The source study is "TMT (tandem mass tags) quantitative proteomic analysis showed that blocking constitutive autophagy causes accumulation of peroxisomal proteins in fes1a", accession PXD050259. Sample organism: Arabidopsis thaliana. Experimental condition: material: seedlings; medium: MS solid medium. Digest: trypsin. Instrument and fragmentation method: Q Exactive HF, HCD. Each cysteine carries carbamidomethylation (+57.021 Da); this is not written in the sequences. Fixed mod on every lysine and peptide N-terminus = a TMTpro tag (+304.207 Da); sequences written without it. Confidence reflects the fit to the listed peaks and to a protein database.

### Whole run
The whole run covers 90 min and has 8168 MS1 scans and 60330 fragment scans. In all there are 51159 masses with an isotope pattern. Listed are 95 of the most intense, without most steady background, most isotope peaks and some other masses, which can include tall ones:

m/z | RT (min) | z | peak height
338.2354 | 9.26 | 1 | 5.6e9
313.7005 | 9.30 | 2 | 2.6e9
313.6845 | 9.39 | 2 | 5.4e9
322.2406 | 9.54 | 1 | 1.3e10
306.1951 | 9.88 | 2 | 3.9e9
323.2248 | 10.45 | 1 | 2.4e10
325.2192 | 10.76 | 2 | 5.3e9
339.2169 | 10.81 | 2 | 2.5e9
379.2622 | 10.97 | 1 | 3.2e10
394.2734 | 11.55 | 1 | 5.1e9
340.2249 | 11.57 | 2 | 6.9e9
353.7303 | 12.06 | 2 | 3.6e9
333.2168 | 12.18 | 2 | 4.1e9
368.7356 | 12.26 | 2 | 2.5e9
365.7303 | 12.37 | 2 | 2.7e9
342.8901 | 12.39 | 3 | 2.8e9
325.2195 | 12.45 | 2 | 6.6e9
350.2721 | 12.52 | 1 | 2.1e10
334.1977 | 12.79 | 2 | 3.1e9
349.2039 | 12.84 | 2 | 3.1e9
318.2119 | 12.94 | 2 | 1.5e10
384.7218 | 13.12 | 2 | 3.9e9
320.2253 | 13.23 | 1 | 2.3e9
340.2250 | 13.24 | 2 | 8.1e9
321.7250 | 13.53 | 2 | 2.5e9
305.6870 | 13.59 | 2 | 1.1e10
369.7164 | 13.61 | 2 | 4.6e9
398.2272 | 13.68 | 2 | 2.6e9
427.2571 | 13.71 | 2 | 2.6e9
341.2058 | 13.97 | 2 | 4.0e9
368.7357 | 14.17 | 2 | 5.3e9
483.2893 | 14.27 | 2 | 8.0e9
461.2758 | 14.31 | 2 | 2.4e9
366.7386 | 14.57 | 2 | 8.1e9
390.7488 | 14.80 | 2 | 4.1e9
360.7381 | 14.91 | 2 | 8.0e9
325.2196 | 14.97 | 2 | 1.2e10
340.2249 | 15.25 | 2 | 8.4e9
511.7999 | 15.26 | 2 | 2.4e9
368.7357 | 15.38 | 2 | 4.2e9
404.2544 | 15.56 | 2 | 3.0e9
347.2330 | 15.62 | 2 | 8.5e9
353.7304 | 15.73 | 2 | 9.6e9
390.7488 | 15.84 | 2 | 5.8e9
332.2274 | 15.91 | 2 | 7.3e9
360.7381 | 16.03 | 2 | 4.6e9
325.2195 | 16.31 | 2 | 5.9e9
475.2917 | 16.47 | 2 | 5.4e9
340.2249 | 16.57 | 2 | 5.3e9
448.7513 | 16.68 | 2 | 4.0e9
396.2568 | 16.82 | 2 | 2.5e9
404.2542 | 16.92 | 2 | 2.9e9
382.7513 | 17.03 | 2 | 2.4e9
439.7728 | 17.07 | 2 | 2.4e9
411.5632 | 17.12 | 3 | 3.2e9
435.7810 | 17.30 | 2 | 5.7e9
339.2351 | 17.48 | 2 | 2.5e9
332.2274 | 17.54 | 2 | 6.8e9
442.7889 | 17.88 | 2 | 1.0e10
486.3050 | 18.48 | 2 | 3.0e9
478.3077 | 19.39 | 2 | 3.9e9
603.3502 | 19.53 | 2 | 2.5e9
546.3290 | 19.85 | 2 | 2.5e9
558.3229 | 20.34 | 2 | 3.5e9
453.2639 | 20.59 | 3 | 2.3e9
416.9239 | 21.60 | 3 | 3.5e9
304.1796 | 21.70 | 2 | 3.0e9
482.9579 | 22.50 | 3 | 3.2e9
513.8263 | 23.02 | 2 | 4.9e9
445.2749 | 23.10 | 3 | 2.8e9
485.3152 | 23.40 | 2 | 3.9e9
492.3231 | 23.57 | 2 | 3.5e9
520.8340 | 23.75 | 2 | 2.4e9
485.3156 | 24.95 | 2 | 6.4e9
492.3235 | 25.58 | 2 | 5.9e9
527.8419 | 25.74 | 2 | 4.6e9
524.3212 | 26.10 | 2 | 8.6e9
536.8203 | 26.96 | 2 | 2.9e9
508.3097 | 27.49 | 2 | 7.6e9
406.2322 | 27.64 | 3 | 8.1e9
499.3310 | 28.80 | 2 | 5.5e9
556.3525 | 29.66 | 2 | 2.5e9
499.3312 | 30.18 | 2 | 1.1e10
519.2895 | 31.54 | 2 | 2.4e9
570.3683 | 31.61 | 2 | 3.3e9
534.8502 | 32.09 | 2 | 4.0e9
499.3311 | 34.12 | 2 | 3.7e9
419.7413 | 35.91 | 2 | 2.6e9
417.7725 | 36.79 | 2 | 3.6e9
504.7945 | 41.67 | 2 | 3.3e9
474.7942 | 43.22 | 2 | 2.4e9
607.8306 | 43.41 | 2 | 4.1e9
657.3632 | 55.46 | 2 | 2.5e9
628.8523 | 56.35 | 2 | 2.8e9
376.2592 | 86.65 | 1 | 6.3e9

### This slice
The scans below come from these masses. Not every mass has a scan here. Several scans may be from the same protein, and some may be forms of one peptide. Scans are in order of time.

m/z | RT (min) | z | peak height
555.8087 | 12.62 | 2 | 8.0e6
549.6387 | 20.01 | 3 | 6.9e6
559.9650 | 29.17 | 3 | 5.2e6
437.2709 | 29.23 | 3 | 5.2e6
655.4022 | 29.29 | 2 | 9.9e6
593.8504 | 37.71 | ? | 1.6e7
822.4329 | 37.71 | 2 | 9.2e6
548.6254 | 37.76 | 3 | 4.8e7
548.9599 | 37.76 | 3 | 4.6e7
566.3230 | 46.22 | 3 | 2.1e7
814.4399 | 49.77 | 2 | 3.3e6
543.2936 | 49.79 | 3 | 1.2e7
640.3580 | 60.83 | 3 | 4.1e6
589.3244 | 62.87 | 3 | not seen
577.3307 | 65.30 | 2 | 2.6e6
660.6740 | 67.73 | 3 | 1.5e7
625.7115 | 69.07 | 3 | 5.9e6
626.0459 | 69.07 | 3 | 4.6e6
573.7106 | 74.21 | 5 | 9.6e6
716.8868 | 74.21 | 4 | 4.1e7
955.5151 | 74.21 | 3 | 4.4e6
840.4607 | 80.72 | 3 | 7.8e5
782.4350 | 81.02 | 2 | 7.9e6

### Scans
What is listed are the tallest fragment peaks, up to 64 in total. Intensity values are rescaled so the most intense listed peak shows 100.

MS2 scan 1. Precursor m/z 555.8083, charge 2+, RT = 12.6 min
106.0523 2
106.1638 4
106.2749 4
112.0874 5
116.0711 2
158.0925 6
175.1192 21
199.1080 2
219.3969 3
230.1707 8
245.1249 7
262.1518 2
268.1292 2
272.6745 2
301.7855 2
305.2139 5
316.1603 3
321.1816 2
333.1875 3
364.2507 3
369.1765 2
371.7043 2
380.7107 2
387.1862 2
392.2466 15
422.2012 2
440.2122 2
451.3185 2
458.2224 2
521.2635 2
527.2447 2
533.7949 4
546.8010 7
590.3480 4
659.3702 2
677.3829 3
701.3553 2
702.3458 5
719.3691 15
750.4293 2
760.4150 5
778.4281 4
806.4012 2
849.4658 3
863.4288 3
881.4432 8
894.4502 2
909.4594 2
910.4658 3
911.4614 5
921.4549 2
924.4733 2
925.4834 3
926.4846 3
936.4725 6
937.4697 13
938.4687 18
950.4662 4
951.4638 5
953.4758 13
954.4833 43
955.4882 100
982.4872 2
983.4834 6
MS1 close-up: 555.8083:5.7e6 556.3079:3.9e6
Ion assignments: 175.1192: y1 +R | 262.1518: y2 +S | 333.1875: y3 +A | 521.2635: y5 +ST | 719.3691: y7 +PT | 392.2466: b1 +S | 590.3480: b3 +PT | 677.3829: b4 +S | 778.4281: b5 +T | 849.4658: b6 +A | 158.0925: y1-NH3 | 245.1249: y2-NH3 | 316.1603: y3-NH3 | 701.3553: y7-H2O | 702.3458: y7-NH3 | 659.3702: b4-H2O | 760.4150: b5-H2O | 364.2507: a1 | 750.4293: a5 | 546.8010: parent-H2O++ | 387.1862: int. PTST | 458.2224: int. PTSTA | 112.0874: R-NH3 immonium | 305.2139: cleaved tag
Candidates:
1) SPTSTASR [near certain]
From: Endoglucanase 10 (At1g75680, Q8LCP6)

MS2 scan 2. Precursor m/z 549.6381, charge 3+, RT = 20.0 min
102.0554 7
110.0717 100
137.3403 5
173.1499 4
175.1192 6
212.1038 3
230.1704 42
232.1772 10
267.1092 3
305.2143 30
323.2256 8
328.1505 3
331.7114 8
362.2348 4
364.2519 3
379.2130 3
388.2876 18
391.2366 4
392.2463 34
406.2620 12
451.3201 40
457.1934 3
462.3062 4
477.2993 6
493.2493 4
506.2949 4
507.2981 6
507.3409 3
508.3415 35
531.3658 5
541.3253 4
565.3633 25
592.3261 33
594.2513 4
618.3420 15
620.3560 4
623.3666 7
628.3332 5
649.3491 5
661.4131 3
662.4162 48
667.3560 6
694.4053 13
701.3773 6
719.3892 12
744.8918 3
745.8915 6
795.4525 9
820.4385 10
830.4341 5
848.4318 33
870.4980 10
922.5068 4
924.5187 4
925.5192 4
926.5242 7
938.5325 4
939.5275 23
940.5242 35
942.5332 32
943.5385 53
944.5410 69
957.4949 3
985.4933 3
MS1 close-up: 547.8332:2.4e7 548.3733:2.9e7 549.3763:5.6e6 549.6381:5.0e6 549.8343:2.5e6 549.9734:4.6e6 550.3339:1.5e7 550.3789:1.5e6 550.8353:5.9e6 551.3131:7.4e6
Ion assignments: 451.3201: y1 +K | 565.3633: y2 +N | 662.4162: y3 +P | 331.7114: y3++ | 628.3332: y8++ | 392.2463: b1 +S | 618.3420: b3 +PE | 719.3892: b4 +T | 848.4318: b5 +E | 985.4933: b6 +H | 493.2493: b6++ | 701.3773: b4-H2O | 364.2519: a1 | 820.4385: a5 | 957.4949: a6 | 328.1505: int. PET | 457.1934: int. PETE | 594.2513: int. PETEH | 102.0554: E immonium | 110.0717: H immonium | 305.2143: cleaved tag
Candidates:
1) SPETEHPNK [near certain]
From: Probable cinnamyl alcohol dehydrogenase 9 (CAD9, P42734)

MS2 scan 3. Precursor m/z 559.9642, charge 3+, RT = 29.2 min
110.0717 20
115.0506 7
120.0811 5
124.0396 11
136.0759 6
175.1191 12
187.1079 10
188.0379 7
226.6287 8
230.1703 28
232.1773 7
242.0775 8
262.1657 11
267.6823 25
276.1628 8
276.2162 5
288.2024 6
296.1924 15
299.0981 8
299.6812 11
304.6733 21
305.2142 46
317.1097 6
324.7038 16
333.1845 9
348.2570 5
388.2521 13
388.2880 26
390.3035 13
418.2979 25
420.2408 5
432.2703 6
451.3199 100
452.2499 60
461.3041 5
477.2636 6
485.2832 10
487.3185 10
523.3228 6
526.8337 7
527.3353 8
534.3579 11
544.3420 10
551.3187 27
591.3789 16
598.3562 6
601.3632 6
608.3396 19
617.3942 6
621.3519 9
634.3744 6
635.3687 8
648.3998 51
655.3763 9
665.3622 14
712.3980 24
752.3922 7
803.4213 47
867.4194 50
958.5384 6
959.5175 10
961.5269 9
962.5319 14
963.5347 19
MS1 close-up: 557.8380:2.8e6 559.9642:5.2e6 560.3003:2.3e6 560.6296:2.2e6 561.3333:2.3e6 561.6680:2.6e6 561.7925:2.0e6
Ion assignments: 451.3199: y1 +K | 598.3562: y2 +M[+15.9949] | 299.6812: y2++ | 655.3763: y3 +G | 712.3980: y4 +G | 452.2499: b1 +M[+15.9949] | 551.3187: b2 +V | 608.3396: b3 +G | 665.3622: b4 +G | 752.3922: b5 +S | 867.4194: b6 +D | 534.3579: y2-CH4SO | 267.6823: y2-CH4SO++ | 591.3789: y3-CH4SO | 648.3998: y4-CH4SO | 487.3185: b2-CH4SO | 544.3420: b3-CH4SO | 601.3632: b4-CH4SO | 803.4213: b6-CH4SO | 959.5175: b8-CH4SO | 523.3228: a2 | 317.1097: int. GGSD | 305.2142: cleaved tag
Candidates:
1) M[+15.9949]VGGSDVGGM[+15.9949]K [near certain]
From: Probable cinnamyl alcohol dehydrogenase 9 (CAD9, P42734)

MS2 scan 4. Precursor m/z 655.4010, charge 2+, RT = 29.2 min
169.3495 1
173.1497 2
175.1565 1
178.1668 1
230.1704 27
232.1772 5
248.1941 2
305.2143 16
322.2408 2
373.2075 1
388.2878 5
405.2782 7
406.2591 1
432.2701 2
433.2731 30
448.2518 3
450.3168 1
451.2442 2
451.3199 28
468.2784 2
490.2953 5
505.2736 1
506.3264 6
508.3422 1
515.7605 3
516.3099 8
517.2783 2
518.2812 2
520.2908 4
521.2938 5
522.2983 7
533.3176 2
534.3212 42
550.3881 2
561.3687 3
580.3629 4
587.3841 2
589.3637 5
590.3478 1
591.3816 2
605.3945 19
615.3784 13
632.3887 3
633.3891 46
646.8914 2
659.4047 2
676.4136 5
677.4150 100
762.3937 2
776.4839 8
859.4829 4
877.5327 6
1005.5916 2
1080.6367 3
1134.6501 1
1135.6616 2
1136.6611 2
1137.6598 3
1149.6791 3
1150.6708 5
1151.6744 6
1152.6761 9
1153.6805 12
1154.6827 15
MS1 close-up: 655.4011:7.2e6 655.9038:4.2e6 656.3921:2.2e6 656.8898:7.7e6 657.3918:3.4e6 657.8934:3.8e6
Ion assignments: 451.3199: y1 +K | 580.3629: y2 +E | 677.4150: y3 +P | 877.5327: y5 +SL | 433.2731: b2 +GA | 633.3891: b4 +SL | 859.4829: b6 +PE | 659.4047: y3-H2O | 615.3784: b4-H2O | 405.2782: a2 | 605.3945: a4 | 646.8914: parent-NH3++ | 305.2143: cleaved tag
Candidates:
1) GASLPEK [likely]
From: O-fucosyltransferase 31 (OFUT31, Q7Y030), if the peptide is right

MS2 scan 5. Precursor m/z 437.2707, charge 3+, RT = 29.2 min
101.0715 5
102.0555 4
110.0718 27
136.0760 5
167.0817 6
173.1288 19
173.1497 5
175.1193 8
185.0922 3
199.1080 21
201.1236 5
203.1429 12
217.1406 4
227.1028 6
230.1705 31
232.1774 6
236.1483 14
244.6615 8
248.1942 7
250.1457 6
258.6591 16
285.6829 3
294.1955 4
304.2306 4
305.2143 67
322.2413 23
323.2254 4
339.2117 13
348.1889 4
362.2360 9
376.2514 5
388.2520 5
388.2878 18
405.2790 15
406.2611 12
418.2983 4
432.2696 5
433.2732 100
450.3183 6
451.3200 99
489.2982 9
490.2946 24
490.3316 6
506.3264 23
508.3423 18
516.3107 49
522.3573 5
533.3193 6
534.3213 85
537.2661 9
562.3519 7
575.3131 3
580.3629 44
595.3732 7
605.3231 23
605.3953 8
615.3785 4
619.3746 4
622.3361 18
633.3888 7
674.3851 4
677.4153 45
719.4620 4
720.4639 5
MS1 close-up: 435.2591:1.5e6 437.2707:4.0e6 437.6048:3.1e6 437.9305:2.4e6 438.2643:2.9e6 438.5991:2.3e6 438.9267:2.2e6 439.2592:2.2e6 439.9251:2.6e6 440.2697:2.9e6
Ion assignments: 451.3200: y1 +K | 580.3629: y2 +E | 677.4153: y3 +P | 339.2117: y3++ | 362.2360: b1 +G | 433.2732: b2 +A | 633.3888: b4 +SL | 562.3519: y2-H2O | 615.3785: b4-H2O | 405.2790: a2 | 605.3953: a4 | 102.0555: E immonium | 305.2143: cleaved tag
Candidates:
1) GASLPEK [near certain]
From: O-fucosyltransferase 31 (OFUT31, Q7Y030)

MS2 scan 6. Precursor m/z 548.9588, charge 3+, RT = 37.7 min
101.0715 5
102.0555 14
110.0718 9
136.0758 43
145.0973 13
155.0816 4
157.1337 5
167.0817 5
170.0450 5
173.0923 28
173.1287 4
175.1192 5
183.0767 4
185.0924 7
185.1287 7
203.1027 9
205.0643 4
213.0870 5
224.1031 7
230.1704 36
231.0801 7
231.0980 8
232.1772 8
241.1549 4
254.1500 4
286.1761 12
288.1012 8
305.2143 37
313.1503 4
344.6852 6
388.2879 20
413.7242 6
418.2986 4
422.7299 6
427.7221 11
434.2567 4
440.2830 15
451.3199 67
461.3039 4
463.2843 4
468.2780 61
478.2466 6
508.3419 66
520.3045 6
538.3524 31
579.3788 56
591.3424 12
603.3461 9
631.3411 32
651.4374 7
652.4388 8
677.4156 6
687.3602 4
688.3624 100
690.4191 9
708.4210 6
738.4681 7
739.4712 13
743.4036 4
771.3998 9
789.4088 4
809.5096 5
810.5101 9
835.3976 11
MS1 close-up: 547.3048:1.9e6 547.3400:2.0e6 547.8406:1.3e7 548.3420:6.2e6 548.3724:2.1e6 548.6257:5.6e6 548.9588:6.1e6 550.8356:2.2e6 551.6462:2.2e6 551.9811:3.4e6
Ion assignments: 451.3199: y1 +K | 508.3419: y2 +G | 579.3788: y3 +A | 708.4210: y4 +E | 468.2780: b1 +Y | 631.3411: b2 +Y | 688.3624: b3 +G | 835.3976: b4 +M[+15.9949] | 771.3998: b4-CH4SO | 440.2830: a1 | 603.3461: a2 | 203.1027: int. TE-CO | 205.0643: int. GM[+15.9949] | 213.0870: int. TE-H2O | 231.0980: int. TE | 102.0555: E immonium | 136.0758: Y immonium | 305.2143: cleaved tag
Candidates:
1) YYGM[+15.9949]TEAGK as its M+1 isotope [near certain]
From: Probable cinnamyl alcohol dehydrogenase 9 (CAD9, P42734)

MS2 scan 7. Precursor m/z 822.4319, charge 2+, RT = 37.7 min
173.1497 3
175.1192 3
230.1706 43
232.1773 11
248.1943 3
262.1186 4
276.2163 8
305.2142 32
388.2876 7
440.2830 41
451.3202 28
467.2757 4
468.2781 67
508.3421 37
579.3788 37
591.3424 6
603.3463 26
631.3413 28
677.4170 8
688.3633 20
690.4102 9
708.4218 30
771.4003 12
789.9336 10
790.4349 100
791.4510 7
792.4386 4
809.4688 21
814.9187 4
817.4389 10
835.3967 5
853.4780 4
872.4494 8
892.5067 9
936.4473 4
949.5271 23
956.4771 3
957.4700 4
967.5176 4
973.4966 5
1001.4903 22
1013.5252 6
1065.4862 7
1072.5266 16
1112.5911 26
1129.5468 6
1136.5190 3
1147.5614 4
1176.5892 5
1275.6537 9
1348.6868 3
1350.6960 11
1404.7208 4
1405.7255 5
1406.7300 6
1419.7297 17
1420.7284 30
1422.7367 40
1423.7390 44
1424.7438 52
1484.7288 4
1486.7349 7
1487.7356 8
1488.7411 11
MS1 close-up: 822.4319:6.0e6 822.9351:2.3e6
Ion assignments: 451.3202: y1 +K | 508.3421: y2 +G | 579.3788: y3 +A | 708.4218: y4 +E | 809.4688: y5 +T | 1013.5252: y7 +GM[+15.9949] | 1176.5892: y8 +Y | 468.2781: b1 +Y | 631.3413: b2 +Y | 688.3633: b3 +G | 835.3967: b4 +M[+15.9949] | 936.4473: b5 +T | 1065.4862: b6 +E | 1136.5190: b7 +A | 690.4102: y4-H2O | 791.4510: y5-H2O | 792.4386: y5-NH3 | 892.5067: y6-CH4SO | 949.5271: y7-CH4SO | 1112.5911: y8-CH4SO | 771.4003: b4-CH4SO | 872.4494: b5-CH4SO | 1001.4903: b6-CH4SO | 1072.5266: b7-CH4SO | 1129.5468: b8-CH4SO | 440.2830: a1 | 603.3463: a2 | 790.4349: parent-CH4SO++ | 305.2142: cleaved tag
Candidates:
1) YYGM[+15.9949]TEAGK [near certain]
From: Probable cinnamyl alcohol dehydrogenase 9 (CAD9, P42734)

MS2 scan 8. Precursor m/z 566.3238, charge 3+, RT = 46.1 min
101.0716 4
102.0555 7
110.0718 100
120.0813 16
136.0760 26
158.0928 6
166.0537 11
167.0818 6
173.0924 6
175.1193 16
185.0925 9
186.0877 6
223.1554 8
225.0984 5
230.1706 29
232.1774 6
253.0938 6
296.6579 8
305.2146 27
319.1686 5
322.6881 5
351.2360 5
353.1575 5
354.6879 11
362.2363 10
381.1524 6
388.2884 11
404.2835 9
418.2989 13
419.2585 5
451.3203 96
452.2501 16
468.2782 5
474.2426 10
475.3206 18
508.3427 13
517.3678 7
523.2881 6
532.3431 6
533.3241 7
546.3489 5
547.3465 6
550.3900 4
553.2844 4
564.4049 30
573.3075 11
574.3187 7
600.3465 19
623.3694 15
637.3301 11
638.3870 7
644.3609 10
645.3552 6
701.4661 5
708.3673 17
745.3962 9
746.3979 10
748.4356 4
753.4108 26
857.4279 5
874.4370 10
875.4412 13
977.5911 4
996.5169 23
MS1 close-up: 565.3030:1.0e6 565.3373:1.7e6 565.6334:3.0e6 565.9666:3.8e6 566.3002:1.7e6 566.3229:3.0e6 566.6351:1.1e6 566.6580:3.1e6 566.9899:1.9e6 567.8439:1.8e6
Ion assignments: 451.3203: y1 +K | 564.4049: y2 +I | 701.4661: y3 +H | 351.2360: y3++ | 362.2363: b1 +G | 475.3206: b2 +L | 638.3870: b3 +Y | 753.4108: b4 +D | 381.1524: int. AGDH | 110.0718: H immonium | 136.0760: Y immonium | 305.2146: cleaved tag
Candidates:
1) GLYDAGDHIK [near certain]
From: Endoglucanase 10 (At1g75680, Q8LCP6)

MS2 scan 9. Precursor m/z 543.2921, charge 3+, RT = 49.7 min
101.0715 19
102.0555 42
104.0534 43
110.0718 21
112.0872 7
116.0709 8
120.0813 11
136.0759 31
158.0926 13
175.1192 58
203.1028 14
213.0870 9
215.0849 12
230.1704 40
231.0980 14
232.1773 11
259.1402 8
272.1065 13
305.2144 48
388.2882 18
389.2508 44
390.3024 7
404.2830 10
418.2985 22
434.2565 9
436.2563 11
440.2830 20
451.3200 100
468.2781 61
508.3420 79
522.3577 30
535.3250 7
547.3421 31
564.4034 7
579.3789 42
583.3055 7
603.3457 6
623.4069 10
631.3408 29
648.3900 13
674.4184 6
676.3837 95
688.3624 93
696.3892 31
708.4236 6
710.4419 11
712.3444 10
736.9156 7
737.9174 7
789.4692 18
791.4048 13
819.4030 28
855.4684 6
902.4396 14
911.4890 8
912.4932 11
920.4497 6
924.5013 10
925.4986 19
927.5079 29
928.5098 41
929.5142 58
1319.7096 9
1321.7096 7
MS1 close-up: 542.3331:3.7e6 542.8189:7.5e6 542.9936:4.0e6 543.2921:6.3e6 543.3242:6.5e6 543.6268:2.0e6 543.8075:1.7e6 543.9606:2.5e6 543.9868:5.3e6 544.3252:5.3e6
Relative to scan 7, the neutral mass is about 15.99 Da lighter. Recurring here: scan 7's b1, b2, b3, y1, y2, y3 and y4. Moved by the same mass: scan 7's b4 to 819.4030, b5 to 920.4497.
Ion assignments: 451.3200: y1 +K | 508.3420: y2 +G | 579.3789: y3 +A | 708.4236: y4 +E | 468.2781: b1 +Y | 631.3408: b2 +Y | 688.3624: b3 +G | 819.4030: b4 +M | 920.4497: b5 +T | 902.4396: b5-H2O | 440.2830: a1 | 603.3457: a2 | 791.4048: a4 | 102.0555: E immonium | 104.0534: M immonium | 136.0759: Y immonium | 305.2144: cleaved tag
Candidates:
1) YYGMTEAGK [near certain]
From: Probable cinnamyl alcohol dehydrogenase 9 (CAD9, P42734)

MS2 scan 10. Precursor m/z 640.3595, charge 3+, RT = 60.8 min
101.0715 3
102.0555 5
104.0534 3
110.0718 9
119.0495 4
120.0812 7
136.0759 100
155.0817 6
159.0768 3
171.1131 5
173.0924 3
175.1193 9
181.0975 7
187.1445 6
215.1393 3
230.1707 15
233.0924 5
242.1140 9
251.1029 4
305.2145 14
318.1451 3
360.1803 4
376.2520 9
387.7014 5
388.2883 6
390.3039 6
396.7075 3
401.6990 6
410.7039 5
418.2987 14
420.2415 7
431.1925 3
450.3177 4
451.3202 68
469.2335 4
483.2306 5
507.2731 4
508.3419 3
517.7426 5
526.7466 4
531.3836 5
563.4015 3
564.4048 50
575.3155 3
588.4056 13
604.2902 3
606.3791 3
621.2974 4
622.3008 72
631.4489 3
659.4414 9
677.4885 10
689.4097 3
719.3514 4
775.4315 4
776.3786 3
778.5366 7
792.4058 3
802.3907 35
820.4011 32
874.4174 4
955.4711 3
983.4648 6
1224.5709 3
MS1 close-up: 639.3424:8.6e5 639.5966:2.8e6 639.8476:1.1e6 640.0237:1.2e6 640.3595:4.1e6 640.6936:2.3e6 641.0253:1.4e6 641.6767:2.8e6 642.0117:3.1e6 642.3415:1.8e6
Ion assignments: 451.3202: y1 +K | 564.4048: y2 +L | 677.4885: y3 +L | 778.5366: y4 +T | 420.2415: b1 +D | 507.2731: b2 +S | 622.3008: b3 +D | 719.3514: b4 +P | 820.4011: b5 +T | 983.4648: b6 +Y | 604.2902: b3-H2O | 802.3907: b5-H2O | 1224.5709: b9-H2O | 792.4058: a5 | 955.4711: a6 | 155.0817: int. AT-H2O | 159.0768: int. SA | 173.0924: int. AT | 187.1445: int. TL-CO | 215.1393: int. TL | 233.0924: int. YS-H2O | 251.1029: int. YS | 136.0759: Y immonium | 305.2145: cleaved tag
Candidates:
1) DSDPTYSATLLK [near certain]
From: Endoglucanase 10 (At1g75680, Q8LCP6)

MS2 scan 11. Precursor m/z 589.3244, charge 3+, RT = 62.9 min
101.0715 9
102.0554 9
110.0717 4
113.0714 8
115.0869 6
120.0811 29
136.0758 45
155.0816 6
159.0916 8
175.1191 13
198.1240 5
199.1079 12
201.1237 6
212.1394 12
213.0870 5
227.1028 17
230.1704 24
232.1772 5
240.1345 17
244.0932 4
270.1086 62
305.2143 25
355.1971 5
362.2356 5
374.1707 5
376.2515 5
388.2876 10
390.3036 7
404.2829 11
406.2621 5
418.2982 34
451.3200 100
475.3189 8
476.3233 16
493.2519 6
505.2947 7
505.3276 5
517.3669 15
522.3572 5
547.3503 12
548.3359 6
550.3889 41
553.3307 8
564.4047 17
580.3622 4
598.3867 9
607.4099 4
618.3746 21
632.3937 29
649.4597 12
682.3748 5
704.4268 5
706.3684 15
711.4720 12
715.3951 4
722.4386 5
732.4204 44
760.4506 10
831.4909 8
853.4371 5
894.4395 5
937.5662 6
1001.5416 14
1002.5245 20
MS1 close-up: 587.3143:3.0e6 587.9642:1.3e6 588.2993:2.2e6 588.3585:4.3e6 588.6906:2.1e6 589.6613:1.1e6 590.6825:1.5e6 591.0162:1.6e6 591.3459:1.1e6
Ion assignments: nothing assigned
Candidates: unidentified

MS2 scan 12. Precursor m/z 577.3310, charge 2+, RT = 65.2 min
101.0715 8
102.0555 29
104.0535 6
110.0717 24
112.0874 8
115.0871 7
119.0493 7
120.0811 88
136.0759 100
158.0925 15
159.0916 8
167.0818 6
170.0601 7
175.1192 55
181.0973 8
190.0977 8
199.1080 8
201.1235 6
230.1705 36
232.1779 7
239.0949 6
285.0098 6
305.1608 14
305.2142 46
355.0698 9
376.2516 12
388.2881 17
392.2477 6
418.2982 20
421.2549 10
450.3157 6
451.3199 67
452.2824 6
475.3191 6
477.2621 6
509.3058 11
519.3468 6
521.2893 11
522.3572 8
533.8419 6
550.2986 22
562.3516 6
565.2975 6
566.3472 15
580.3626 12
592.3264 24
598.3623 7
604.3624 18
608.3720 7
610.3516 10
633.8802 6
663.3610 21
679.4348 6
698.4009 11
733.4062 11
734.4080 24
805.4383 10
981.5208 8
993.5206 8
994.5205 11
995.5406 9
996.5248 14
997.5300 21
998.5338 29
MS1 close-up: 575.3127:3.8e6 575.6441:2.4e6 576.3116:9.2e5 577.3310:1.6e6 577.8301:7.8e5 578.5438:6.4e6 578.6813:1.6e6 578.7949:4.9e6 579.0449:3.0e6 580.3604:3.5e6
Ion assignments: nothing assigned
Candidates: unidentified

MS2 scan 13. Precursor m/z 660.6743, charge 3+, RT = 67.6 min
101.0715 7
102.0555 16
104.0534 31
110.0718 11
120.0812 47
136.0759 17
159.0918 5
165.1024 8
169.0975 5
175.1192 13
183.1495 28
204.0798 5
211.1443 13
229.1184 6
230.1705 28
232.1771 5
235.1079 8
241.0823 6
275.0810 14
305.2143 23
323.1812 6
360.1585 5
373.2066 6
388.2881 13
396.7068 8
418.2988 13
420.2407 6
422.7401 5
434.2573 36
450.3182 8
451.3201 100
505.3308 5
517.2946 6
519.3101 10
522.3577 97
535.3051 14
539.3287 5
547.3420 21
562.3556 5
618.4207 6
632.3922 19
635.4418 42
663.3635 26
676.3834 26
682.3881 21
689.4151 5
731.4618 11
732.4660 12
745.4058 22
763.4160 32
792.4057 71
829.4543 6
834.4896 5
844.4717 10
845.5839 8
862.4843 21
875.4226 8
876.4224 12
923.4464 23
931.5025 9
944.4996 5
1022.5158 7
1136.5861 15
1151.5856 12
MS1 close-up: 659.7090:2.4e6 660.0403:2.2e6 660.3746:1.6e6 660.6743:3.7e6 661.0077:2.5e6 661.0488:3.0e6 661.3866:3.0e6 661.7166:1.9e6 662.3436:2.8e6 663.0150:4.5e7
Ion assignments: 451.3201: y1 +K | 522.3577: y2 +A | 682.3881: y3 +C | 829.4543: y4 +F | 434.2573: b1 +E | 535.3051: b2 +T | 663.3635: b3 +Q | 792.4057: b4 +E | 923.4464: b5 +M | 505.3308: y2-NH3 | 517.2946: b2-H2O | 229.1184: int. LD | 360.1585: int. MLD | 101.0715: Q immonium | 102.0555: E immonium | 104.0534: M immonium | 120.0812: F immonium | 305.2143: cleaved tag
Candidates:
1) ETQEMLDFCAK [near certain]
From: Probable cinnamyl alcohol dehydrogenase 9 (CAD9, P42734)

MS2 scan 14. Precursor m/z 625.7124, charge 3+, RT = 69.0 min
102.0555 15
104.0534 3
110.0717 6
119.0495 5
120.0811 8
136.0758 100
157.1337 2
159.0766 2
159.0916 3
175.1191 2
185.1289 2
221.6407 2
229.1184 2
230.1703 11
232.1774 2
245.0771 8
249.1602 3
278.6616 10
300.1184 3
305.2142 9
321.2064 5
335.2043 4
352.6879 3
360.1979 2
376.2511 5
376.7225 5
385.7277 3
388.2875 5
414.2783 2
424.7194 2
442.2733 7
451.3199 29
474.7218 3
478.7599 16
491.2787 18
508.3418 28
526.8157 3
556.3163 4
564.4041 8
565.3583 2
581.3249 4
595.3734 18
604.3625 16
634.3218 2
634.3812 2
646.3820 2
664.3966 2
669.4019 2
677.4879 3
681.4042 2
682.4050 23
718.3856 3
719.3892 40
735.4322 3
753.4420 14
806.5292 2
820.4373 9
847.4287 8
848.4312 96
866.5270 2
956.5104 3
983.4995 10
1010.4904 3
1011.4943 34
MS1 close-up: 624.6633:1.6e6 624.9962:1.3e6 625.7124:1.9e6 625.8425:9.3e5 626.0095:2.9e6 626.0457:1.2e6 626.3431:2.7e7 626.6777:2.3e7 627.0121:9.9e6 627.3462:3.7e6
Ion assignments: 451.3199: y1 +K | 564.4041: y2 +I | 677.4879: y3 +L | 806.5292: y4 +E | 442.2733: b1 +H | 221.6407: b1++ | 556.3163: b2 +N | 278.6616: b2++ | 669.4019: b3 +I | 335.2043: b3++ | 385.7277: b4++ +T | 956.5104: b6 +AD | 478.7599: b6++ | 376.7225: b4-H2O++ | 414.2783: a1 | 102.0555: E immonium | 110.0717: H immonium | 305.2142: cleaved tag
Candidates:
1) HNITADIELIK [near certain]
From: Probable cinnamyl alcohol dehydrogenase 9 (CAD9, P42734)

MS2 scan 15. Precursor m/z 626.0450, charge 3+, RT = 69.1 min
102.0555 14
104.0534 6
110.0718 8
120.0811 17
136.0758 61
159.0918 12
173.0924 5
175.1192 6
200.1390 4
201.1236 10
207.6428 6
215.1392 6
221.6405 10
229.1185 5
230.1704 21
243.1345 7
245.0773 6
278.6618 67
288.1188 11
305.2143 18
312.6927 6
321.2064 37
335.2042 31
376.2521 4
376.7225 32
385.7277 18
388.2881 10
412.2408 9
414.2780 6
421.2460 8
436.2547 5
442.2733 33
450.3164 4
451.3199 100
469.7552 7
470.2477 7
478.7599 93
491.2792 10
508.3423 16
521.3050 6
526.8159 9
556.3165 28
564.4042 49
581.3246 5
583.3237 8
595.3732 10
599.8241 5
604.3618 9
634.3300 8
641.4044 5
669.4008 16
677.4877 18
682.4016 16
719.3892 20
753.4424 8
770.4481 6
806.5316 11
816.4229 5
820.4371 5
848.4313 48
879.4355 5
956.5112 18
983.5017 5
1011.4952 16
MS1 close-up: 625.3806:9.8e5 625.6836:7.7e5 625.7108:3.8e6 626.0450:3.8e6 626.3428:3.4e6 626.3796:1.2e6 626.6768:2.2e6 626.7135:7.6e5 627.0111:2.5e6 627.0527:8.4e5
Ion assignments: 451.3199: y1 +K | 564.4042: y2 +I | 677.4877: y3 +L | 806.5316: y4 +E | 442.2733: b1 +H | 221.6405: b1++ | 556.3165: b2 +N | 278.6618: b2++ | 669.4008: b3 +I | 335.2042: b3++ | 770.4481: b4 +T | 385.7277: b4++ | 421.2460: b5++ +A | 956.5112: b6 +D | 478.7599: b6++ | 599.8241: b8++ +IE | 376.7225: b4-H2O++ | 412.2408: b5-H2O++ | 469.7552: b6-H2O++ | 470.2477: b6-NH3++ | 414.2780: a1 | 641.4044: a3 | 173.0924: int. TA | 201.1236: int. DI-CO | 215.1392: int. IT | 229.1185: int. DI | 243.1345: int. IE | 288.1188: int. TAD | 102.0555: E immonium | 110.0718: H immonium | 305.2143: cleaved tag
Candidates:
1) HNITADIELIK as its M+1 isotope [near certain]
From: Probable cinnamyl alcohol dehydrogenase 9 (CAD9, P42734)

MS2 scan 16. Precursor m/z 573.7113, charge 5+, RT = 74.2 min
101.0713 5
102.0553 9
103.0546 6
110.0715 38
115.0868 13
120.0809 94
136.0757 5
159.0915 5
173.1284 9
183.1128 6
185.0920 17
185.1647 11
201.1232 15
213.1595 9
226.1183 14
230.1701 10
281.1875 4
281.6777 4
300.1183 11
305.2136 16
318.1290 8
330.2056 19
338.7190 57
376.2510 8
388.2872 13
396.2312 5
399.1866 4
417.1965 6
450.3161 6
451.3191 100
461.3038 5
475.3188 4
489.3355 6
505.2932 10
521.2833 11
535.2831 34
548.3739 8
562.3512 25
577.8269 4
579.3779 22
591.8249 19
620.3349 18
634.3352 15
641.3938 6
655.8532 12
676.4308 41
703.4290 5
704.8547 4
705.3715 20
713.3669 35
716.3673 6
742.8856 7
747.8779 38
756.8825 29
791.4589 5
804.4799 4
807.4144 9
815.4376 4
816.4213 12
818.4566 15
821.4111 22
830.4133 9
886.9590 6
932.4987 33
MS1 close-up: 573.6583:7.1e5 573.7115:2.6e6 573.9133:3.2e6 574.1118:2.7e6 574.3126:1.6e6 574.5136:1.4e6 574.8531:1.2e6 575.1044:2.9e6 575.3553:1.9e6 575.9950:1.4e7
Ion assignments: 451.3191: y1 +K | 579.3779: y2 +Q | 676.4308: y3 +P | 338.7190: y3++ | 791.4589: y4 +D | 396.2312: y4++ | 376.2510: b1 +A | 505.2932: b2 +E | 634.3352: b3 +E | 705.3715: b4 +A | 818.4566: b5 +I | 932.4987: b6 +N | 535.2831: b7++ +H | 591.8249: b8++ +L | 620.3349: b9++ +G | 655.8532: b10++ +A | 713.3669: b11++ +D | 756.8825: b12++ +S | 830.4133: b13++ +F | 886.9590: b14++ +L | 562.3512: y2-NH3 | 281.6777: y2-NH3++ | 330.2056: y3-NH3++ | 704.8547: b11-NH3++ | 747.8779: b12-H2O++ | 821.4111: b13-H2O++ | 173.1284: int. VT-CO | 183.1128: int. VT-H2O | 185.1647: int. LV-CO | 201.1232: int. VT | 213.1595: int. LV | 226.1183: int. PQ | 300.1183: int. TTD-H2O | 318.1290: int. TTD | 417.1965: int. VTTD | 101.0713: Q immonium | 102.0553: E immonium | 110.0715: H immonium | 120.0809: F immonium | 305.2136: cleaved tag
Candidates:
1) AEEAINHLGADSFLVTTDPQK [near certain]
From: Probable cinnamyl alcohol dehydrogenase 9 (CAD9, P42734)
Looks chimeric with: IAVDTVVNAVGAER (3+, m/z 573.33): 489.3355: b2 | 703.4290: b4 | 716.3673: y7 | 804.4799: b5 | 815.4376: y8

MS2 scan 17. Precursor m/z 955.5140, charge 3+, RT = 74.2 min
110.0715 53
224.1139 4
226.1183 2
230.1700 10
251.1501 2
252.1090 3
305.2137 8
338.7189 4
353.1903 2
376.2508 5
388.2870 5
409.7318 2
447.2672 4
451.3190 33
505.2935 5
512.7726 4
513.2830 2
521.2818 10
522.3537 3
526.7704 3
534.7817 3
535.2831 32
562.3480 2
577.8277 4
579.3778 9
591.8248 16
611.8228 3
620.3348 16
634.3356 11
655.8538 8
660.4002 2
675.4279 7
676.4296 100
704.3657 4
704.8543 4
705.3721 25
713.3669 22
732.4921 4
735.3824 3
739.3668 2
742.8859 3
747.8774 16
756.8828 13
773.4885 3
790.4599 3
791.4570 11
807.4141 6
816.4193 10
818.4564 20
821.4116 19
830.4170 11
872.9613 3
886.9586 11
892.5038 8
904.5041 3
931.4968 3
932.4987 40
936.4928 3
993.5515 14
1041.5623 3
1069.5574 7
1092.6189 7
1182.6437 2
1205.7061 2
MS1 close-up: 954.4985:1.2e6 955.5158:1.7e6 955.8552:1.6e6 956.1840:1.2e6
Same neutral mass as scan 16, in a different charge state and at about the same time. The peaks in common include that scan's b12++, b13++, b14++, y1, y2, y3, y3++ and y4.
Ion assignments: 451.3190: y1 +K | 579.3778: y2 +Q | 676.4296: y3 +P | 338.7189: y3++ | 791.4570: y4 +D | 892.5038: y5 +T | 993.5515: y6 +T | 1092.6189: y7 +V | 1205.7061: y8 +L | 376.2508: b1 +A | 505.2935: b2 +E | 634.3356: b3 +E | 705.3721: b4 +A | 818.4564: b5 +I | 932.4987: b6 +N | 1069.5574: b7 +H | 535.2831: b7++ | 1182.6437: b8 +L | 591.8248: b8++ | 620.3348: b9++ +G | 655.8538: b10++ +A | 713.3669: b11++ +D | 756.8828: b12++ +S | 830.4170: b13++ +F | 886.9586: b14++ +L | 936.4928: b15++ +V | 562.3480: y2-NH3 | 526.7704: b7-NH3++ | 611.8228: b9-NH3++ | 704.3657: b11-H2O++ | 704.8543: b11-NH3++ | 747.8774: b12-H2O++ | 821.4116: b13-H2O++ | 790.4599: a5 | 904.5041: a6 | 1041.5623: a7 | 224.1139: int. NH-CO | 226.1183: int. PQ | 251.1501: int. HL | 252.1090: int. NH | 110.0715: H immonium | 305.2137: cleaved tag
Candidates:
1) AEEAINHLGADSFLVTTDPQK [near certain]
From: Probable cinnamyl alcohol dehydrogenase 9 (CAD9, P42734)

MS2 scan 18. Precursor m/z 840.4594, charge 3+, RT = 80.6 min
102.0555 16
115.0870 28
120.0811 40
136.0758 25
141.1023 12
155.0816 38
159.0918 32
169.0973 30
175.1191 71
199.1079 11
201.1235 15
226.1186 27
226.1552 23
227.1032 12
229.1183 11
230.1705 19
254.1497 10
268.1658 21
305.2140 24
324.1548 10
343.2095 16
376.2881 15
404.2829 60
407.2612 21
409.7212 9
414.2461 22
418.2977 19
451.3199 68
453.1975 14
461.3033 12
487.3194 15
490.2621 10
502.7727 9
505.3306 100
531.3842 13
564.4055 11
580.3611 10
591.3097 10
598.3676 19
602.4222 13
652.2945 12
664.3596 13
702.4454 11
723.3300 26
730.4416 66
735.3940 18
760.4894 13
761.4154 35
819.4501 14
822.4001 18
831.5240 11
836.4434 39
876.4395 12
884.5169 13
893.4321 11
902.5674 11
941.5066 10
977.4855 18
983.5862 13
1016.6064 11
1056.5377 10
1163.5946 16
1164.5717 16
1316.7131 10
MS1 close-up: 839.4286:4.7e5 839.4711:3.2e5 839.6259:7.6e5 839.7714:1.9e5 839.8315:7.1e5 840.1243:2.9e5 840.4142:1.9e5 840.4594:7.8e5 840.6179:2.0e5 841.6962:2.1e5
Ion assignments: 175.1191: y1 +R | 343.2095: y3 +PA | 414.2461: y4 +A | 598.3676: y6 +AI | 941.5066: y9 +DLD | 1056.5377: y10 +D | 664.3596: b4 | 735.3940: b5 +A | 836.4434: b6 +T | 120.0811: F immonium | 305.2140: cleaved tag
Candidates:
1) SASNATPAVVFIDDLDAIAPAR as its M+1 isotope [very likely]
From: Calmodulin-interacting protein 111 (CIP111, Q9LET7)

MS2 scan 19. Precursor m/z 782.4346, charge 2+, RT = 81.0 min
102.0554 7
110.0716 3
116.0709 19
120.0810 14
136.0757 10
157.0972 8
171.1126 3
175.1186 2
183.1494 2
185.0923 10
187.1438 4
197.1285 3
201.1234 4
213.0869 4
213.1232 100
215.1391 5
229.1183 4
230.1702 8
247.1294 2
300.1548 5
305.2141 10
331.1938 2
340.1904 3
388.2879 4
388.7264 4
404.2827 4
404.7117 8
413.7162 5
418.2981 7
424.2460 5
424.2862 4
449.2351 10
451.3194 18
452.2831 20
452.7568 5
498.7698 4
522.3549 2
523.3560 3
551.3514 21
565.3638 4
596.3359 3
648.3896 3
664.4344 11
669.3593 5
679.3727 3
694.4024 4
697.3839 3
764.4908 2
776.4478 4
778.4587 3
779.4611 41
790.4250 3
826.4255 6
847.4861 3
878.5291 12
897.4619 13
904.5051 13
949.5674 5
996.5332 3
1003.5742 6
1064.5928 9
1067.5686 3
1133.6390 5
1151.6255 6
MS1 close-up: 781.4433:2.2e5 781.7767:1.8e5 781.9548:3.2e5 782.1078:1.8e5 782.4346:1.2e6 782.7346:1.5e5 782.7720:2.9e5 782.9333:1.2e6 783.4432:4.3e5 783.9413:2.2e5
Ion assignments: 116.0709: y1 +P | 213.1232: y2 +P | 300.1548: y3 +S | 452.2831: b1 +F | 551.3514: b2 +V | 664.4344: b3 +I | 779.4611: b4 +D | 878.5291: b5 +V | 949.5674: b6 +A | 1064.5928: b7 +N[+0.9840] | 1151.6255: b8 +S | 424.2862: a1 | 523.3560: a2 | 157.0972: int. SP-CO | 171.1126: int. VA | 185.0923: int. SP | 201.1234: int. SL | 229.1183: int. ID | 120.0810: F immonium | 305.2141: cleaved tag
Candidates:
1) FVIDVAN[+0.9840]SLSPP [near certain]
From: Probable cinnamyl alcohol dehydrogenase 9 (CAD9, P42734)

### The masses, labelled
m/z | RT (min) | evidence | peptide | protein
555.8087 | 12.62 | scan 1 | SPTSTASR | At1g75680
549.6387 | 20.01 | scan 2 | SPETEHPNK | CAD9
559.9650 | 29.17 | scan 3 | M[+15.9949]VGGSDVGGM[+15.9949]K | CAD9
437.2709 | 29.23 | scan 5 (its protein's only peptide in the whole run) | GASLPEK | OFUT31 (rests on one peptide)
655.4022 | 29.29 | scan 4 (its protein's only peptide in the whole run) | GASLPEK (uncertain) | OFUT31, if the peptide is right (rests on one peptide)
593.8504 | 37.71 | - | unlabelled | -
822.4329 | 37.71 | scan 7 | YYGM[+15.9949]TEAGK | CAD9
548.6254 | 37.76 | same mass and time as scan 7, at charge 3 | YYGM[+15.9949]TEAGK | CAD9
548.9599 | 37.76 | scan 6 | YYGM[+15.9949]TEAGK as its M+1 isotope | CAD9
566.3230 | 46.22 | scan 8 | GLYDAGDHIK | At1g75680
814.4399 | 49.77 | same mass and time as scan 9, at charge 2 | YYGMTEAGK | CAD9
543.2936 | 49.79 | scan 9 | YYGMTEAGK | CAD9
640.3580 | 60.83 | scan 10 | DSDPTYSATLLK | At1g75680
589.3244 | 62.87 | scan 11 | unlabelled | -
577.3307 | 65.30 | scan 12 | unlabelled | -
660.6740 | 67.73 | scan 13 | ETQEMLDFCAK | CAD9
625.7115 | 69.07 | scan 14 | HNITADIELIK | CAD9
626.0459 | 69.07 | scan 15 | HNITADIELIK as its M+1 isotope | CAD9
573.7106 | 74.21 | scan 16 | AEEAINHLGADSFLVTTDPQK | CAD9
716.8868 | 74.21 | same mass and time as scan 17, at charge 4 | AEEAINHLGADSFLVTTDPQK | CAD9
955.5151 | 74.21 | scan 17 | AEEAINHLGADSFLVTTDPQK | CAD9
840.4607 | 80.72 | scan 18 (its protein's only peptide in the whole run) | SASNATPAVVFIDDLDAIAPAR as its M+1 isotope | CIP111 (rests on one peptide)
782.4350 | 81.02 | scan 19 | FVIDVAN[+0.9840]SLSPP | CAD9

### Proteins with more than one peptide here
- Scans 1, 8 and 10: 3 peptides of Endoglucanase 10 (At1g75680, Q8LCP6). These scans cover residues 103-112, 220-231 and 350-357 of its 525 residues.
- Scans 2, 3, 6, 7, 9, 13, 14, 15, 16, 17 and 19: 7 peptides of Probable cinnamyl alcohol dehydrogenase 9 (CAD9, P42734). These scans cover residues 4-12, 177-185, 220-240, 297-329 and 349-360 of its 360 residues.